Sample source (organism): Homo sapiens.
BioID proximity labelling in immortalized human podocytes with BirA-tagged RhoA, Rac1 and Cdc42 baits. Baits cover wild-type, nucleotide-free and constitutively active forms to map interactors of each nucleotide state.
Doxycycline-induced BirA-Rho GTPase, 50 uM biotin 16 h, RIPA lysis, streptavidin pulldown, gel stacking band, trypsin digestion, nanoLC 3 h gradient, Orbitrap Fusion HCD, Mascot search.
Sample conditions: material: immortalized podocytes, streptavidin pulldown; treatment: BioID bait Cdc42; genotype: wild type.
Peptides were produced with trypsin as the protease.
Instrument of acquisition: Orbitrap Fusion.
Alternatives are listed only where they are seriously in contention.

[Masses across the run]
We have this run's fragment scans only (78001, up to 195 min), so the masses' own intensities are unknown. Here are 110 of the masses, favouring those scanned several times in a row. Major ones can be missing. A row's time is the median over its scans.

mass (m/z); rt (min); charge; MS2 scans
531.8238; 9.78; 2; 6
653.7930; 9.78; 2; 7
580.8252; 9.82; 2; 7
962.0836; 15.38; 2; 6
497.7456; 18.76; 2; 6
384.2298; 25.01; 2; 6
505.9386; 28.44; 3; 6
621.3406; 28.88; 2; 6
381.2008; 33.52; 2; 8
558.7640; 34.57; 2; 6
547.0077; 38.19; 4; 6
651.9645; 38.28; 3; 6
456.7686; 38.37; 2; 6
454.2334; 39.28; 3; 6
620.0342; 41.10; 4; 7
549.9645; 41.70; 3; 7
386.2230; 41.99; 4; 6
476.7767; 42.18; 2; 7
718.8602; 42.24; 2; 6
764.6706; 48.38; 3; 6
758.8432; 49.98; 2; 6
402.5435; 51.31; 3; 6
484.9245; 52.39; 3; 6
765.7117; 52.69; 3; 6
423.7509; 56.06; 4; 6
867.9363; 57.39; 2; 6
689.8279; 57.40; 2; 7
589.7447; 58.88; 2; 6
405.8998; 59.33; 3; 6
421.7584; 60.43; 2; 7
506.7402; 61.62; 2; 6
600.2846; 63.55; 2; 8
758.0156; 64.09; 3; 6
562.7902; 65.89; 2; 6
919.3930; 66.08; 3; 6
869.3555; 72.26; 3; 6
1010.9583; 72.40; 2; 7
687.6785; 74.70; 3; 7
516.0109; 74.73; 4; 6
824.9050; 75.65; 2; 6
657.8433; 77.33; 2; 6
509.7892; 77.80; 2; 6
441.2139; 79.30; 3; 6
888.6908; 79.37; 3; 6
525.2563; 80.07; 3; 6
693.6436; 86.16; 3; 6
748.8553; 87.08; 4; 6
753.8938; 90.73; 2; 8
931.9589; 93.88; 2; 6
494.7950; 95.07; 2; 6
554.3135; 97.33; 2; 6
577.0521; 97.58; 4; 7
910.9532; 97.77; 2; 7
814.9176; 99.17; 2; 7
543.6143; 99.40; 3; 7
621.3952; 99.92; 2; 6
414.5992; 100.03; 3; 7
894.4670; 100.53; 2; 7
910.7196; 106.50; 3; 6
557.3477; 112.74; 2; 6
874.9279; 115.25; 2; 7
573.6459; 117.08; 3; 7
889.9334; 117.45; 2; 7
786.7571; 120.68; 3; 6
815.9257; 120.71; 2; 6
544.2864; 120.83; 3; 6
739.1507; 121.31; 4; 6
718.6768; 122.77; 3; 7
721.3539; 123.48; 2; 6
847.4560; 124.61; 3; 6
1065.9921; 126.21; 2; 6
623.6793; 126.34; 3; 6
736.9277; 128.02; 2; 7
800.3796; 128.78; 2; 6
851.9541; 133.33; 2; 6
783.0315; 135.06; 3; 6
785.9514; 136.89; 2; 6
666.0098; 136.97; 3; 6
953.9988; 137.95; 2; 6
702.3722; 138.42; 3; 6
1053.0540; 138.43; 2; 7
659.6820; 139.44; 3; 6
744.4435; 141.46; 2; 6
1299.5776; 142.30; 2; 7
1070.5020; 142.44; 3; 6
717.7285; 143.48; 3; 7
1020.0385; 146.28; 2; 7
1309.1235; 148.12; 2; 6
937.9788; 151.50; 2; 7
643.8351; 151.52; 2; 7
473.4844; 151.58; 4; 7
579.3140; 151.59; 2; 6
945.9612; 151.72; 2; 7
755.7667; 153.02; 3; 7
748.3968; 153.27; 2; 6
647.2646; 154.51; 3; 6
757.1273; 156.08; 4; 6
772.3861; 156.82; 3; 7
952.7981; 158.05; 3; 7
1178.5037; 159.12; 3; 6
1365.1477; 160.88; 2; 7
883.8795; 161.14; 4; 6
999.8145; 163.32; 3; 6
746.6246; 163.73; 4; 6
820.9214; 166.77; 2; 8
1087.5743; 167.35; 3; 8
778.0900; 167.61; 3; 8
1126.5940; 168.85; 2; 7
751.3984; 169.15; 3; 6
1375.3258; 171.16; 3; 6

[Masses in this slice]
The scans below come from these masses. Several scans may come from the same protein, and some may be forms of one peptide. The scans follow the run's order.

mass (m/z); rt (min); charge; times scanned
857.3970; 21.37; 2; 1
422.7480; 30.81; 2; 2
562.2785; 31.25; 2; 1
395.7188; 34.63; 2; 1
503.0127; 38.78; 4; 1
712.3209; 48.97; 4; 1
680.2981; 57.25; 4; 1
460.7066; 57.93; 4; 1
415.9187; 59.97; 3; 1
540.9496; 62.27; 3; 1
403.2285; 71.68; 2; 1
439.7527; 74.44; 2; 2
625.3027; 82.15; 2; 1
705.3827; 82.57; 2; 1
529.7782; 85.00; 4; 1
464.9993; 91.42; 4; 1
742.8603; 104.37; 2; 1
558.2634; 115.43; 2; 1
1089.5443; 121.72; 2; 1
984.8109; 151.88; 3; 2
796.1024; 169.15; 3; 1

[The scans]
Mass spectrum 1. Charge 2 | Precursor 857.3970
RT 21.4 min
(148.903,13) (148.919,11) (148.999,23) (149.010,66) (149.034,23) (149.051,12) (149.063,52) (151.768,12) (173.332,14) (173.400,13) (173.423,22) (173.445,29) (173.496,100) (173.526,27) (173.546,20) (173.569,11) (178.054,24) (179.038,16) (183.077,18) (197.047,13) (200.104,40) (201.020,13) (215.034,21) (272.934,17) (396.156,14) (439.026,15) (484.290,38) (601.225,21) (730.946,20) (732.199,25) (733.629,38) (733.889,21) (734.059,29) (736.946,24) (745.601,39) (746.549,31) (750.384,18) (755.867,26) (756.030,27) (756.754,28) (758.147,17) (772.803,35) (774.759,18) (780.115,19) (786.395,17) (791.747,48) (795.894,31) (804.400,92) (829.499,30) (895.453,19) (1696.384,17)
Labelled peaks: -
Proposed sequence: unassigned

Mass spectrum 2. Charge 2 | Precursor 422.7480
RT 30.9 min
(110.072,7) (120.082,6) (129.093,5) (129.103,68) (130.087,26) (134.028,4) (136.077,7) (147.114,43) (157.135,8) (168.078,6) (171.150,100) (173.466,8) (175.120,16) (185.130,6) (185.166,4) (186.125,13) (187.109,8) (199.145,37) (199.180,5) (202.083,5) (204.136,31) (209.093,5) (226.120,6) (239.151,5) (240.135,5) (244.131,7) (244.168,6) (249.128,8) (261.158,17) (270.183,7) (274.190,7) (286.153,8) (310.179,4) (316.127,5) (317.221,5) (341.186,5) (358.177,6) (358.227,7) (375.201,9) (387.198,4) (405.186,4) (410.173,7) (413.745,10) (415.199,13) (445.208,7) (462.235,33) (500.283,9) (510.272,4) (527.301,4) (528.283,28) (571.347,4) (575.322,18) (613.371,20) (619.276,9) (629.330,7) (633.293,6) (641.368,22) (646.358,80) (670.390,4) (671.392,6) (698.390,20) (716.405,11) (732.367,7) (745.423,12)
Labelled peaks:
147.114	y1
261.158	y2
375.201	y3
462.235	y4
575.322	y5
646.358	y6
745.423	y7
199.145	b2
270.183	b3
698.390	b7
129.103	y1-H2O
130.087	y1-NH3
244.131	y2-NH3
358.177	y3-NH3
445.208	y4-NH3
629.330	y6-NH3
171.150	a2
670.390	a7
413.745	parent-H2O 2+
157.135	int(AL-CO)
185.130	int(AL)
202.083	int(SN)
316.127	int(SNN)
Proposed sequence: VVALSNNK, very strong
Source protein: Erbin (ERBIN, Q96RT1)
Another precursor seems to contribute: ERELLGK, charge 2, m/z 422.75; its peaks: y2 204.136, b2 286.153, y3 317.221, b3 415.199, b4 528.283, b5 641.368

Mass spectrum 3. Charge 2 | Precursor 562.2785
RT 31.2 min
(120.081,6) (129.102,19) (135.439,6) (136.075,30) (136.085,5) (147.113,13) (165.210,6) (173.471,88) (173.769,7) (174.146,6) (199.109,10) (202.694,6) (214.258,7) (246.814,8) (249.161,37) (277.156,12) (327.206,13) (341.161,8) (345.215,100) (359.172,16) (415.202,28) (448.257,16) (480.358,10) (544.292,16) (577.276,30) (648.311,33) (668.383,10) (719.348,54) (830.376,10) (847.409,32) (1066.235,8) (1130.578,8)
Labelled peaks:
577.276	y5
648.311	y6
719.348	y7
847.409	y8
277.156	b2
359.172	y3-NH3
830.376	y8-NH3
415.202	y8-H2O 2+
249.161	a2
136.075	immonium Y
Proposed sequence: YLQAASNNSR, strong
Source protein: Zinc finger protein 148 (ZNF148, Q9UQR1)

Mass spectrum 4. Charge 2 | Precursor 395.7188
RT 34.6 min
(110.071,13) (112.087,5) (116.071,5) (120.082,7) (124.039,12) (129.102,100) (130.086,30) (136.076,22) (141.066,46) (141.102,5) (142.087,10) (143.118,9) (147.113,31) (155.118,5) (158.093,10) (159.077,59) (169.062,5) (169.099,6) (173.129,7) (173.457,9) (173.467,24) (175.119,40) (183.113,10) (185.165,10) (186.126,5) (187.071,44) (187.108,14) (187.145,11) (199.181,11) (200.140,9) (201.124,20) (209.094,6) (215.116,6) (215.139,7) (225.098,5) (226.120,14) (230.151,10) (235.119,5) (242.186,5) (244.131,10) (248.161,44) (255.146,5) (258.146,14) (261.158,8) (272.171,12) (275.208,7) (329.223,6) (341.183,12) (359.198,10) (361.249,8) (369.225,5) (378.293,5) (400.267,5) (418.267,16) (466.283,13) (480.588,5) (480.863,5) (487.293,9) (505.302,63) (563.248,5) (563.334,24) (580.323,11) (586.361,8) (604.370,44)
Labelled peaks:
147.113	y1
248.161	y2
361.249	y3
418.267	y4
505.302	y5
604.370	y6
187.071	b2
129.102	y1-H2O
130.086	y1-NH3
230.151	y2-H2O
201.124	y4-NH3 2+
487.293	y5-H2O
586.361	y6-H2O
169.062	b2-H2O
159.077	a2
258.146	a3
169.099	int(VS-H2O)
187.108	int(VS)
187.145	int(LT-CO)
215.139	int(LT)
226.120	int(VSG-H2O)
244.131	int(VSG)
Proposed sequence: GEVSGLTK, very strong
Source protein: Threonylcarbamoyladenosine tRNA methylthiotransferase (CDKAL1, Q5VV42)

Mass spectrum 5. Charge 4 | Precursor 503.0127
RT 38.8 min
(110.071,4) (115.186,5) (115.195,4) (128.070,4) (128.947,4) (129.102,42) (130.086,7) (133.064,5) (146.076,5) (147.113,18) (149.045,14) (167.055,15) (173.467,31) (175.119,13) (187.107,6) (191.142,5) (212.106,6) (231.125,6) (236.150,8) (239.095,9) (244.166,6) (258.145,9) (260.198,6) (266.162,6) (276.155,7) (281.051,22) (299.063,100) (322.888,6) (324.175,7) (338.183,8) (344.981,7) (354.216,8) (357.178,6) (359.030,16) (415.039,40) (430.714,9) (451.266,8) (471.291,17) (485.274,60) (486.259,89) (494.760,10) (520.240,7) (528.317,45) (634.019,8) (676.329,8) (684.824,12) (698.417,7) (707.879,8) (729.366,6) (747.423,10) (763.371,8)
Labelled peaks:
147.113	y1
260.198	y2
471.291	y4
236.150	y4 2+
528.317	y5
698.417	y7
266.162	b2
684.824	b12 2+
129.102	y1-H2O
130.086	y1-NH3
110.071	immonium H
Proposed sequence: KHATEQEKTEEGLGPNIK, strong
Source protein: Dolichyl-diphosphooligosaccharide--protein glycosyltransferase subunit STT3B (STT3B, Q8TCJ2)

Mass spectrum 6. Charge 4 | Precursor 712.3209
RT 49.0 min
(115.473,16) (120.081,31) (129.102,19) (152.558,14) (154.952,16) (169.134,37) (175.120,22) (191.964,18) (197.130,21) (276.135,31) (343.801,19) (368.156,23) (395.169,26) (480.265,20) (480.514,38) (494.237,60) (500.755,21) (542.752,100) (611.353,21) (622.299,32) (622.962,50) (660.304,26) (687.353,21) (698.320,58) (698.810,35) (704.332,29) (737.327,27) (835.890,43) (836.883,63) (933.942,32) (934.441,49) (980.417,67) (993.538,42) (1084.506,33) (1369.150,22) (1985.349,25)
Labelled peaks:
698.320	y13 2+
835.890	y15 2+
933.942	y17 2+
622.962	y17 3+
395.169	b3
494.237	b4
622.299	b5
737.327	b6
980.417	b8
129.102	y1-H2O
120.081	immonium F
934.441	y17 2+ iso1
Proposed sequence: HQEVQDQDPVFQGSDSSGYQSDHKK, strong
Source protein: DNA-directed RNA polymerase I subunit RPA43 (POLR1F, Q3B726)

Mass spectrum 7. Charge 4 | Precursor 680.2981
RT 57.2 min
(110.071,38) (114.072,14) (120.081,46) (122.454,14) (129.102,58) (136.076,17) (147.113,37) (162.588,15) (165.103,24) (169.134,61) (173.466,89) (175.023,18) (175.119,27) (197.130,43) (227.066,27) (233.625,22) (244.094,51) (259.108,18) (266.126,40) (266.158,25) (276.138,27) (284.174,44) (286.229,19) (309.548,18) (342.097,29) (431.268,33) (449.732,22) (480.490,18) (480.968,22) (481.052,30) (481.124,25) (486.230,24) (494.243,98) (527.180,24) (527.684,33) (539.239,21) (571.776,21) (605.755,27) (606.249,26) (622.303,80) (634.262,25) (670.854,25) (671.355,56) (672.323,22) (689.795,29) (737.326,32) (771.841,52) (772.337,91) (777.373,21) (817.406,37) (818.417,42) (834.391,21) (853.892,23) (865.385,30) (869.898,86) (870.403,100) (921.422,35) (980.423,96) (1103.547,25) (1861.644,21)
Against scan 6, the neutral mass is about 128.09 Da lighter. Shared peaks include that scan's b4, b5, b6 and b8. Moved by the same mass, divided by the ion's charge: scan 6's y13 2+ to 634.262 (y12 2+ here), y15 2+ to 771.841 (y14 2+ here), y17 2+ to 869.898 (y16 2+ here).
Labelled peaks:
147.113	y1
284.174	y2
486.230	y4
777.373	y6
834.391	y7
921.422	y8
605.755	y11 2+
634.262	y12 2+
771.841	y14 2+
869.898	y16 2+
266.126	b2
494.243	b4
622.303	b5
737.326	b6
865.385	b7
980.423	b8
539.239	b9 2+
129.102	y1-H2O
689.795	y13-NH3 2+
110.071	immonium H
120.081	immonium F
136.076	immonium Y
772.337	y14 2+ iso1
870.403	y16 2+ iso1
Proposed sequence: HQEVQDQDPVFQGSDSSGYQSDHK, very strong
Source protein: DNA-directed RNA polymerase I subunit RPA43 (POLR1F, Q3B726)

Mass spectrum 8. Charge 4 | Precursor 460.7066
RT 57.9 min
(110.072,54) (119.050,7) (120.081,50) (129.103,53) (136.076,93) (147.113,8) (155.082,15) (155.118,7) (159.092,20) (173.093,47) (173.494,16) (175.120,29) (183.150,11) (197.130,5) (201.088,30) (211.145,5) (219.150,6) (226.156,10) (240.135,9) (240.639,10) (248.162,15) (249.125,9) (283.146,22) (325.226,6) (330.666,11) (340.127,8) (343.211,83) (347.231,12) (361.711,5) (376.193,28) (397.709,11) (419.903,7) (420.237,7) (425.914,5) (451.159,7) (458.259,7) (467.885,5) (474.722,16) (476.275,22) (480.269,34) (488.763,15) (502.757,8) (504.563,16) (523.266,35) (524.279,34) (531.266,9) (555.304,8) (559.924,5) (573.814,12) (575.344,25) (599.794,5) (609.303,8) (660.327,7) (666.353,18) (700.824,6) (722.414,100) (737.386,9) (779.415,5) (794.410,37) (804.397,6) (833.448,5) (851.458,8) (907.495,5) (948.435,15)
Labelled peaks:
175.120	y1
376.193	y3
523.266	y4
660.327	y5
330.666	y5 2+
948.435	y9
474.722	y9 2+
531.266	y10 2+
599.794	y11 2+
700.824	y13 2+
283.146	a2
340.127	int(SDH)
110.072	immonium H
120.081	immonium F
136.076	immonium Y
Proposed sequence: YFESDHLGSGSHFSNR, very strong
Source protein: Uveal autoantigen with coiled-coil domains and ankyrin repeats (UACA, Q9BZF9)

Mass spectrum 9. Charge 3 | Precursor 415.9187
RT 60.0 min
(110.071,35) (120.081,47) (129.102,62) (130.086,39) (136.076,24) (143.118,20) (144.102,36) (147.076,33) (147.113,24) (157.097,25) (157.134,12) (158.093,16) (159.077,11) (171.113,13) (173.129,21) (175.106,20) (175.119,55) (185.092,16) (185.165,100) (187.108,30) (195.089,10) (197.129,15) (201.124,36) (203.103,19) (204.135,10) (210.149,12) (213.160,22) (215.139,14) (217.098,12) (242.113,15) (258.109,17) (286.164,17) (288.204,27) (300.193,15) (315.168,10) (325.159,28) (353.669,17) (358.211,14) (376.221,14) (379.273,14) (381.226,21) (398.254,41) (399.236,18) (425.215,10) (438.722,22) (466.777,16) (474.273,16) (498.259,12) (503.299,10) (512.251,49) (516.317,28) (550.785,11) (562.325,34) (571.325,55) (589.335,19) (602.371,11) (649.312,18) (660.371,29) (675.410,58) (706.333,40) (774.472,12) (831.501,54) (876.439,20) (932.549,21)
Labelled peaks:
147.113	y1
376.221	y3
562.325	y4
675.410	y5
774.472	y6
831.501	y7
932.549	y8
466.777	y8 2+
213.160	b2
129.102	y1-H2O
130.086	y1-NH3
358.211	y3-H2O
185.165	a2
Proposed sequence: LVTTGVLK(+58.01)QTK, moderate
Source protein: Histone H1.0 (H1-0, P07305), if the peptide is right

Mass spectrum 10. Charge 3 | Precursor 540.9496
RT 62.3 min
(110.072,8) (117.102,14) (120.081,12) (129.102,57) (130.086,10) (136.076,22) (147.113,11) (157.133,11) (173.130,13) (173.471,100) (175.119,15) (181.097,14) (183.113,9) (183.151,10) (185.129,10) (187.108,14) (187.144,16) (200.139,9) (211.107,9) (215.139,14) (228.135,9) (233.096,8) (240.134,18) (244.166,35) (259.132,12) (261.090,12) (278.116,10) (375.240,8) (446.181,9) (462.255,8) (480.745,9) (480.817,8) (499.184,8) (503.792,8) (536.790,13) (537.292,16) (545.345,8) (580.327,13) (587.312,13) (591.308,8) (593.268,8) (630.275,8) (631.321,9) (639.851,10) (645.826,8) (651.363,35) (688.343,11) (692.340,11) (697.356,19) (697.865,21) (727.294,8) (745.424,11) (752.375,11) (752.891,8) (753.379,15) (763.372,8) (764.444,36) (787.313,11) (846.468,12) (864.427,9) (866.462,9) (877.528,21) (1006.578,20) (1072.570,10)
Labelled peaks:
147.113	y1
580.327	y4
651.363	y5
764.444	y6
877.528	y7
1006.578	y8
503.792	y8 2+
639.851	y11 2+
697.356	y12 2+
228.135	b2
129.102	y1-H2O
130.086	y1-NH3
631.321	y11-NH3 2+
688.343	y12-H2O 2+
752.375	y13-H2O 2+
752.891	y13-NH3 2+
211.107	b2-NH3
727.294	b7-NH3
200.139	a2
136.076	immonium Y
Proposed sequence: VQDSNAEILANYRK, very strong
Source protein: Uveal autoantigen with coiled-coil domains and ankyrin repeats (UACA, Q9BZF9)

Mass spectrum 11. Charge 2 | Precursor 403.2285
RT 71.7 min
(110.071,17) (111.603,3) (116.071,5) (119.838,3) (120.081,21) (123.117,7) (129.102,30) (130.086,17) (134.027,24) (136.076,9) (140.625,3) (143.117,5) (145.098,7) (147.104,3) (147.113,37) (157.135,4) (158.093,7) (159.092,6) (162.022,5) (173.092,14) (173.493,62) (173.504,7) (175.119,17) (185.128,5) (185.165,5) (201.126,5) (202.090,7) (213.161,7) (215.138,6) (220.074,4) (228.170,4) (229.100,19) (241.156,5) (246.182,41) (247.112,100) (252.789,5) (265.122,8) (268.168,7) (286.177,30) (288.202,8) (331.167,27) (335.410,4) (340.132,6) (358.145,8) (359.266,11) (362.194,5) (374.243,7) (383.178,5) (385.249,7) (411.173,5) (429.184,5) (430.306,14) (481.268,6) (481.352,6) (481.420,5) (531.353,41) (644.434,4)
Labelled peaks:
147.113	y1
246.182	y2
359.266	y3
430.306	y4
531.353	y5
644.434	y6
129.102	y1-H2O
130.086	y1-NH3
228.170	y2-H2O
358.145	b3-H2O
429.184	b4-H2O
134.027	a1
247.112	a2
145.098	int(TA-CO)
157.135	int(AI-CO)
173.092	int(TA)
185.128	int(AI)
185.165	int(IV-CO)
213.161	int(IV)
215.138	int(LT)
268.168	int(LTA-H2O)
286.177	int(LTA)
Proposed sequence: C(+58.01)LTAIVK, very strong
Source protein: Annexin A1 (ANXA1, P04083)

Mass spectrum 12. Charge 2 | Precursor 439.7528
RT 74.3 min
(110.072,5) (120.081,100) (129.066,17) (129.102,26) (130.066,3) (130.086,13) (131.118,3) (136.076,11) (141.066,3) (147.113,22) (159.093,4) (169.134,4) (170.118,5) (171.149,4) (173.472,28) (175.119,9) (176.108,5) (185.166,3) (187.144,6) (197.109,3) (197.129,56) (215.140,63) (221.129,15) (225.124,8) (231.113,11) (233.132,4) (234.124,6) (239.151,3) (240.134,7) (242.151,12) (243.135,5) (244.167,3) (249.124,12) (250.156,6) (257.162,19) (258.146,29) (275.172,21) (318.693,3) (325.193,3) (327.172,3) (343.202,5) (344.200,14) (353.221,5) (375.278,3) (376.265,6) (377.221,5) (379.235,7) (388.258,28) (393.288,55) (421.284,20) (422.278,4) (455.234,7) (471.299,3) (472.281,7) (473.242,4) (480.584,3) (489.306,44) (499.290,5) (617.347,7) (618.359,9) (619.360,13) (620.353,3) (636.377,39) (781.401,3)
Labelled peaks:
147.113	y1
275.172	y2
388.258	y3
489.306	y4
636.377	y5
318.693	y5 2+
243.135	b2
129.102	y1-H2O
130.086	y1-NH3
257.162	y2-H2O
258.146	y2-NH3
471.299	y4-H2O
472.281	y4-NH3
618.359	y5-H2O
225.124	b2-H2O
473.242	b4-H2O
215.140	a2
221.129	int(FT-CO)
231.113	int(FT-H2O)
242.151	int(LQ)
249.124	int(FT)
343.202	int(TLQ)
120.081	immonium F
Proposed sequence: EIFTLQK, very strong
Source protein: Uveal autoantigen with coiled-coil domains and ankyrin repeats (UACA, Q9BZF9)

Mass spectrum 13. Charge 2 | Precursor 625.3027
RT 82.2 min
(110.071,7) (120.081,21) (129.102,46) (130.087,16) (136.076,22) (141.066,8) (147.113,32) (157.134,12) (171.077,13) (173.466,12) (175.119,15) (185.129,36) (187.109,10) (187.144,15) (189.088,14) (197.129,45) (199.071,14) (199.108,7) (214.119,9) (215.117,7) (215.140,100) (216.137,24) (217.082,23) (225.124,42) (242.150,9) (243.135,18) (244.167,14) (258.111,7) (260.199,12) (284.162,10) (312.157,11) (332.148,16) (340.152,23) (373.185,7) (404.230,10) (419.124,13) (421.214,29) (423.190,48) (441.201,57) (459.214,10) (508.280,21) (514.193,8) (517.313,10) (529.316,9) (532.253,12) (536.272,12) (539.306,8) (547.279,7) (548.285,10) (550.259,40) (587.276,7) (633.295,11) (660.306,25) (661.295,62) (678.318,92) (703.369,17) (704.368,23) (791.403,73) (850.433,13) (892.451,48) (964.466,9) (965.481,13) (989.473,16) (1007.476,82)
Labelled peaks:
147.113	y1
260.199	y2
421.214	y3
550.259	y4
678.318	y5
791.403	y6
892.451	y7
1007.476	y8
243.135	b2
459.214	b4
129.102	y1-H2O
130.087	y1-NH3
532.253	y4-H2O
660.306	y5-H2O
661.295	y5-NH3
989.473	y8-H2O
225.124	b2-H2O
340.152	b3-H2O
441.201	b4-H2O
215.140	a2
189.088	int(DT-CO)
199.071	int(DT-H2O)
217.082	int(DT)
242.150	int(IQ)
258.111	int(QE)
419.124	int(QEC(+58.01))
Proposed sequence: ELDTIQEC(+58.01)IK, very strong
Source protein: Uveal autoantigen with coiled-coil domains and ankyrin repeats (UACA, Q9BZF9)

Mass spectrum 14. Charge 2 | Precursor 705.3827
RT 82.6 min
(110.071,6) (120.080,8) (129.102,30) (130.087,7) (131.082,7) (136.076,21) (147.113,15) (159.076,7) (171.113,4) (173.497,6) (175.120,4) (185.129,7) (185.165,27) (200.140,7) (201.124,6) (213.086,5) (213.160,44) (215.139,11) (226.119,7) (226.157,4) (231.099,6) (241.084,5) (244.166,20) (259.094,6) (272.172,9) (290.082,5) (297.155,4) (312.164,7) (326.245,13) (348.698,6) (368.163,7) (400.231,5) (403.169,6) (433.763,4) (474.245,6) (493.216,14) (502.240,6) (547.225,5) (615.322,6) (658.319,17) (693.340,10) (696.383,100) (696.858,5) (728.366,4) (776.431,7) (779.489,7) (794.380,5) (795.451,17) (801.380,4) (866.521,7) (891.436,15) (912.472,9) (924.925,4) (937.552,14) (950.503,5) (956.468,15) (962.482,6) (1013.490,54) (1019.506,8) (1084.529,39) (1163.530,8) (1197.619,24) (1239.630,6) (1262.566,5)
Labelled peaks:
175.120	y1
272.172	y2
400.231	y3
696.383	y6
348.698	y6 2+
795.451	y7
956.468	y8
1013.490	y9
1084.529	y10
1197.619	y11
213.160	b2
326.245	b3
615.322	b6
185.165	a2
185.129	int(LA)
226.119	int(PQ)
290.082	int(AGC(+58.01))
297.155	int(PQA)
403.169	int(LAGC(+58.01))
Proposed sequence: IVLAGC(+58.01)VPQAQPR, very strong
Source protein: Threonylcarbamoyladenosine tRNA methylthiotransferase (CDKAL1, Q5VV42)

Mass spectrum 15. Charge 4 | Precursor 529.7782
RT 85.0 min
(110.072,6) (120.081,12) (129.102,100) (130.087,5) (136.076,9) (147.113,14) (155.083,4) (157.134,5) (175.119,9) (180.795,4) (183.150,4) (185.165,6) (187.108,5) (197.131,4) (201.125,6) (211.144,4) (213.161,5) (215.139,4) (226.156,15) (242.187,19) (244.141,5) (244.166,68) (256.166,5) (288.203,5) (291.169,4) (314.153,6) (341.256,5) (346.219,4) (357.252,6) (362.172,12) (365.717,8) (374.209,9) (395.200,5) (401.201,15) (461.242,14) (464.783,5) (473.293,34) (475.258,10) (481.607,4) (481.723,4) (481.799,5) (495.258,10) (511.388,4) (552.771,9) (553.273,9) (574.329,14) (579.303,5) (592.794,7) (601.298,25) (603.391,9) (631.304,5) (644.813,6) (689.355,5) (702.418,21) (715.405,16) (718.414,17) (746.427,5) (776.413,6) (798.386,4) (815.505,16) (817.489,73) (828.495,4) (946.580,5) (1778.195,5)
Labelled peaks:
147.113	y1
244.166	y2
215.139	y5 3+
365.717	y6 2+
244.141	y6 3+
495.258	y9 2+
552.771	y10 2+
601.298	y11 2+
401.201	y11 3+
644.813	y12 2+
211.144	b2
374.209	b3
715.405	b6
828.495	b7
129.102	y1-H2O
130.087	y1-NH3
226.156	y2-H2O
592.794	y11-NH3 2+
183.150	a2
346.219	a3
136.076	immonium Y
553.273	y10 2+ iso1
Proposed sequence: LPYLVELSPDGSDSRDKPK, very strong
Source protein: Isoform 3 of Afadin (AFDN, P55196-3) (or a close relative)
Another precursor seems to contribute: IKVDFVIPK, charge 2, m/z 529.83; its peaks: b2 242.187, b3 341.256, y3 357.252, y5 603.391, b6 702.418, y6 718.414, b7 815.505, y7 817.489

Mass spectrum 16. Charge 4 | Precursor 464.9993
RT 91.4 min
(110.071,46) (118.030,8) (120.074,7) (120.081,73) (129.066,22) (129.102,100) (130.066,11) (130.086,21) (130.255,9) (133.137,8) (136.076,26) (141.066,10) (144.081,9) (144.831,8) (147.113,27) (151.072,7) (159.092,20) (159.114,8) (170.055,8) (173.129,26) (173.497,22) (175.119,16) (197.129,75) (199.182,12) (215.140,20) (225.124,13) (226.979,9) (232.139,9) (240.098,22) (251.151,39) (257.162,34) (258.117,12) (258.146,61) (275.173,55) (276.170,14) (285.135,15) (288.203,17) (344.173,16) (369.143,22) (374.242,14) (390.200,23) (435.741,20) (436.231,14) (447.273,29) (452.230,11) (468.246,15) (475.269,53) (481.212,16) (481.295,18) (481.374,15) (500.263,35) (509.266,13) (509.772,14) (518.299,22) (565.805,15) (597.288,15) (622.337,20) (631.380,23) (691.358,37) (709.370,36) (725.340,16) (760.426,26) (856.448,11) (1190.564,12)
Labelled peaks:
147.113	y1
275.173	y2
390.200	y3
518.299	y4
631.380	y5
760.426	y6
509.266	y8 2+
565.805	y9 2+
129.102	y1-H2O
130.086	y1-NH3
257.162	y2-H2O
258.146	y2-NH3
435.741	y7-H2O 2+
436.231	y7-NH3 2+
500.263	y8-H2O 2+
225.124	b2-H2O
475.269	b4-H2O
622.337	b5-H2O
709.370	b6-H2O
215.140	a2
251.151	int(LH)
285.135	int(HF)
110.071	immonium H
120.081	immonium F
509.772	y8 2+ iso1
Proposed sequence: ELLHFSIEQEIKDQK, very strong
Source protein: Uveal autoantigen with coiled-coil domains and ankyrin repeats (UACA, Q9BZF9)

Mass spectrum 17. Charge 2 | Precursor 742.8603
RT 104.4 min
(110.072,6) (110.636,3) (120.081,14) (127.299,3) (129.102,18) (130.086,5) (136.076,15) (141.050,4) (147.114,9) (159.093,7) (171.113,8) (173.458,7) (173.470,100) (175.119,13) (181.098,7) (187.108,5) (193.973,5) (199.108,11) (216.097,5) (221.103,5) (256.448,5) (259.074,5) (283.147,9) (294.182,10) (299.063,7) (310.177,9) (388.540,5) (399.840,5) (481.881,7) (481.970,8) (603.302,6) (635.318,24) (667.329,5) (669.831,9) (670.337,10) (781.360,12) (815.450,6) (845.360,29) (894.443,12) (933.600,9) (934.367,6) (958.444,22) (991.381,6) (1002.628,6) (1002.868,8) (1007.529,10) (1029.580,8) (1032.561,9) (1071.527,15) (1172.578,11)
Labelled peaks:
147.114	y1
310.177	y2
845.360	y6
958.444	y7
1071.527	y8
1172.578	y9
635.318	y10 2+
216.097	b3
129.102	y1-H2O
130.086	y1-NH3
781.360	y6-CH4SO
894.443	y7-CH4SO
1007.529	y8-CH4SO
669.831	y11-H2O 2+
136.076	immonium Y
670.337	y11-H2O 2+ iso1
Proposed sequence: AGSPTLLNC(+58.01)LM(+15.99)YK, very strong
Source protein: Dolichyl-diphosphooligosaccharide--protein glycosyltransferase subunit STT3B (STT3B, Q8TCJ2)

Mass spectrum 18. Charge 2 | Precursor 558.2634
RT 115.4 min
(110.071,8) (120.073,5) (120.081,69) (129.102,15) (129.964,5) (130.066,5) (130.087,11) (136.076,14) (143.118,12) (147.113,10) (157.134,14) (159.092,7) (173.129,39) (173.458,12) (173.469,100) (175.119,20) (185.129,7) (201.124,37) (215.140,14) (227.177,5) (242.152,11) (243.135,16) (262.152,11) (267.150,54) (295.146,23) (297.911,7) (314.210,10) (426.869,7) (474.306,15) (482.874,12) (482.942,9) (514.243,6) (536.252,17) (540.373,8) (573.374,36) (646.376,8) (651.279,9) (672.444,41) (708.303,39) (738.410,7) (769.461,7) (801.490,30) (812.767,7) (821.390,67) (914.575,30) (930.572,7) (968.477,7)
Labelled peaks:
175.119	y1
262.152	y2
536.252	y4
651.279	y5
708.303	y6
821.390	y7
295.146	b2
267.150	a2
120.081	immonium F
Proposed sequence: FFLGDLC(+58.01)SR, very strong
Source protein: Sterol-4-alpha-carboxylate 3-dehydrogenase, decarboxylating (NSDHL, Q15738)

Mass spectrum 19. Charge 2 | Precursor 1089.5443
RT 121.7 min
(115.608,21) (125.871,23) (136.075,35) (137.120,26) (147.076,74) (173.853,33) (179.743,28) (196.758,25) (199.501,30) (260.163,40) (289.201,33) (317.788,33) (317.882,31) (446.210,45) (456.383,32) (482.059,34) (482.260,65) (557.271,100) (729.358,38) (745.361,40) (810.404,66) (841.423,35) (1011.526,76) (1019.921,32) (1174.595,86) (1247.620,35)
Labelled peaks:
147.076	y1
260.163	y2
557.271	b5
841.423	b8
1011.526	b10
1174.595	b11
810.404	b15 2+
446.210	int(YPAN)
136.075	immonium Y
Proposed sequence: GRLDN(+0.98)GQVGLYPANYVEAIQ, strong
Source protein: Protein kinase C and casein kinase substrate in neurons protein 2 (PACSIN2, Q9UNF0)

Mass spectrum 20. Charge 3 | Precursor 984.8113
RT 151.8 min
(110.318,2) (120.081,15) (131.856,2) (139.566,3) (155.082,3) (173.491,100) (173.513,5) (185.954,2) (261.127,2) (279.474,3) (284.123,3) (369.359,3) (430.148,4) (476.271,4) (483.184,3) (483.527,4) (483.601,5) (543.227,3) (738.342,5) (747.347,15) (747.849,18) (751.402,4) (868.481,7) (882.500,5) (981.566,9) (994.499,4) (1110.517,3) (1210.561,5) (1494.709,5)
Labelled peaks:
476.271	y4
751.402	y6
994.499	y8
1210.561	y10
747.347	y13 2+
868.481	b9
981.566	b10
738.342	y13-H2O 2+
284.123	int(PGE)
120.081	immonium F
747.849	y13 2+ iso1
Proposed sequence: VPGITIATDIIC(+58.01)GFPGETDQDFQETVK, strong
Source protein: Threonylcarbamoyladenosine tRNA methylthiotransferase (CDKAL1, Q5VV42)

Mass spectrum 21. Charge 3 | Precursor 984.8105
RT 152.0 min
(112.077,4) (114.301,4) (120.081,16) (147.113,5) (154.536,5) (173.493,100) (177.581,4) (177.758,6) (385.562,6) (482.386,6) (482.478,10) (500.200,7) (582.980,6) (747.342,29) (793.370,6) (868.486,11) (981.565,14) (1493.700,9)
The same precursor as scan 20 and at about the same time. The peaks in common include that scan's b9, b10 and y13 2+.
Labelled peaks:
147.113	y1
1493.700	y13
747.342	y13 2+
868.486	b9
981.565	b10
500.200	int(PGETD)
120.081	immonium F
Proposed sequence: VPGITIATDIIC(+58.01)GFPGETDQDFQETVK, weak
Source protein: Threonylcarbamoyladenosine tRNA methylthiotransferase (CDKAL1, Q5VV42), if the peptide is right

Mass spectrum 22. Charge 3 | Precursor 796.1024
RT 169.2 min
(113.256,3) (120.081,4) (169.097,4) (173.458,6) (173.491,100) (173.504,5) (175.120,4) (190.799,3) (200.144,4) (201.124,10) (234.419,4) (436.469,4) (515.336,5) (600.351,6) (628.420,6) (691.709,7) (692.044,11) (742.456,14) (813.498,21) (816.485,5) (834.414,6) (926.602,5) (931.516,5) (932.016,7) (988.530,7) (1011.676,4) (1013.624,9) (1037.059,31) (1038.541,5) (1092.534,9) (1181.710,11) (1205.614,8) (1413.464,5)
Labelled peaks:
175.120	y1
515.336	y4
628.420	y5
742.456	y6
813.498	y7
1013.624	y9
1181.710	y11
988.530	y18 2+
1037.059	y19 2+
691.709	y19 3+
201.124	b2
1092.534	b10
1205.614	b11
692.044	y19 3+ iso1
Proposed sequence: LSLPDNDLTTLPASIANLINLR and a sodium ion in place of a proton (+21.982 Da), position not fixed by the fragments, strong
Source protein: Erbin (ERBIN, Q96RT1)

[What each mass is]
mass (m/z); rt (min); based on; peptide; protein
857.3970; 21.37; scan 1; unknown; -
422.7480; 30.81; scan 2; VVALSNNK; ERBIN
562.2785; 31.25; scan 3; YLQAASNNSR; ZNF148
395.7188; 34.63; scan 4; GEVSGLTK; CDKAL1
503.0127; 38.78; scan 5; KHATEQEKTEEGLGPNIK; STT3B
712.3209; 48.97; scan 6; HQEVQDQDPVFQGSDSSGYQSDHKK; POLR1F
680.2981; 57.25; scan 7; HQEVQDQDPVFQGSDSSGYQSDHK; POLR1F
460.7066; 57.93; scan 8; YFESDHLGSGSHFSNR; UACA
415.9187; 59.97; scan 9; LVTTGVLK(+58.01)QTK (uncertain); H1-0, if the peptide is right
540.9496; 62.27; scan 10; VQDSNAEILANYRK; UACA
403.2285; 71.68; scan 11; C(+58.01)LTAIVK; ANXA1
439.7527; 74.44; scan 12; EIFTLQK; UACA
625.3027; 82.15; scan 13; ELDTIQEC(+58.01)IK; UACA
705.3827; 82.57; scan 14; IVLAGC(+58.01)VPQAQPR; CDKAL1
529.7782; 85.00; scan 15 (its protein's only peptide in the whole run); LPYLVELSPDGSDSRDKPK; AFDN (or a close relative) (rests on one peptide)
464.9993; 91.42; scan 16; ELLHFSIEQEIKDQK; UACA
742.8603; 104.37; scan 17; AGSPTLLNC(+58.01)LM(+15.99)YK; STT3B
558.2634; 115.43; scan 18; FFLGDLC(+58.01)SR; NSDHL
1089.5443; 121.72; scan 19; GRLDN(+0.98)GQVGLYPANYVEAIQ; PACSIN2
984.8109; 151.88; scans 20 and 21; VPGITIATDIIC(+58.01)GFPGETDQDFQETVK; CDKAL1
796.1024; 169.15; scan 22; LSLPDNDLTTLPASIANLINLR with a sodium ion in place of a proton (+21.982 Da); the site is not settled; ERBIN

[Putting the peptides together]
- Scans 2 and 22: 2 peptides of Erbin (ERBIN, Q96RT1). These scans cover residues 74-95 and 626-633 of its 1412 residues.
- Scans 4, 14 and 20: 3 peptides of Threonylcarbamoyladenosine tRNA methylthiotransferase (CDKAL1, Q5VV42). These scans cover residues 133-145, 353-379 and 509-516 of its 579 residues. Scan 21 may belong here too.
- Scans 5 and 17: 2 peptides of Dolichyl-diphosphooligosaccharide--protein glycosyltransferase subunit STT3B (STT3B, Q8TCJ2). These scans cover residues 519-536 and 707-719 of its 826 residues.
- Scans 6 and 7: 2 peptides of DNA-directed RNA polymerase I subunit RPA43 (POLR1F, Q3B726). These scans cover residues 284-308 of its 338 residues.
- Scans 8, 10, 12, 13 and 16: 5 peptides of Uveal autoantigen with coiled-coil domains and ankyrin repeats (UACA, Q9BZF9). These scans cover residues 375-390, 942-955, 973-982, 1036-1042 and 1276-1290 of its 1416 residues.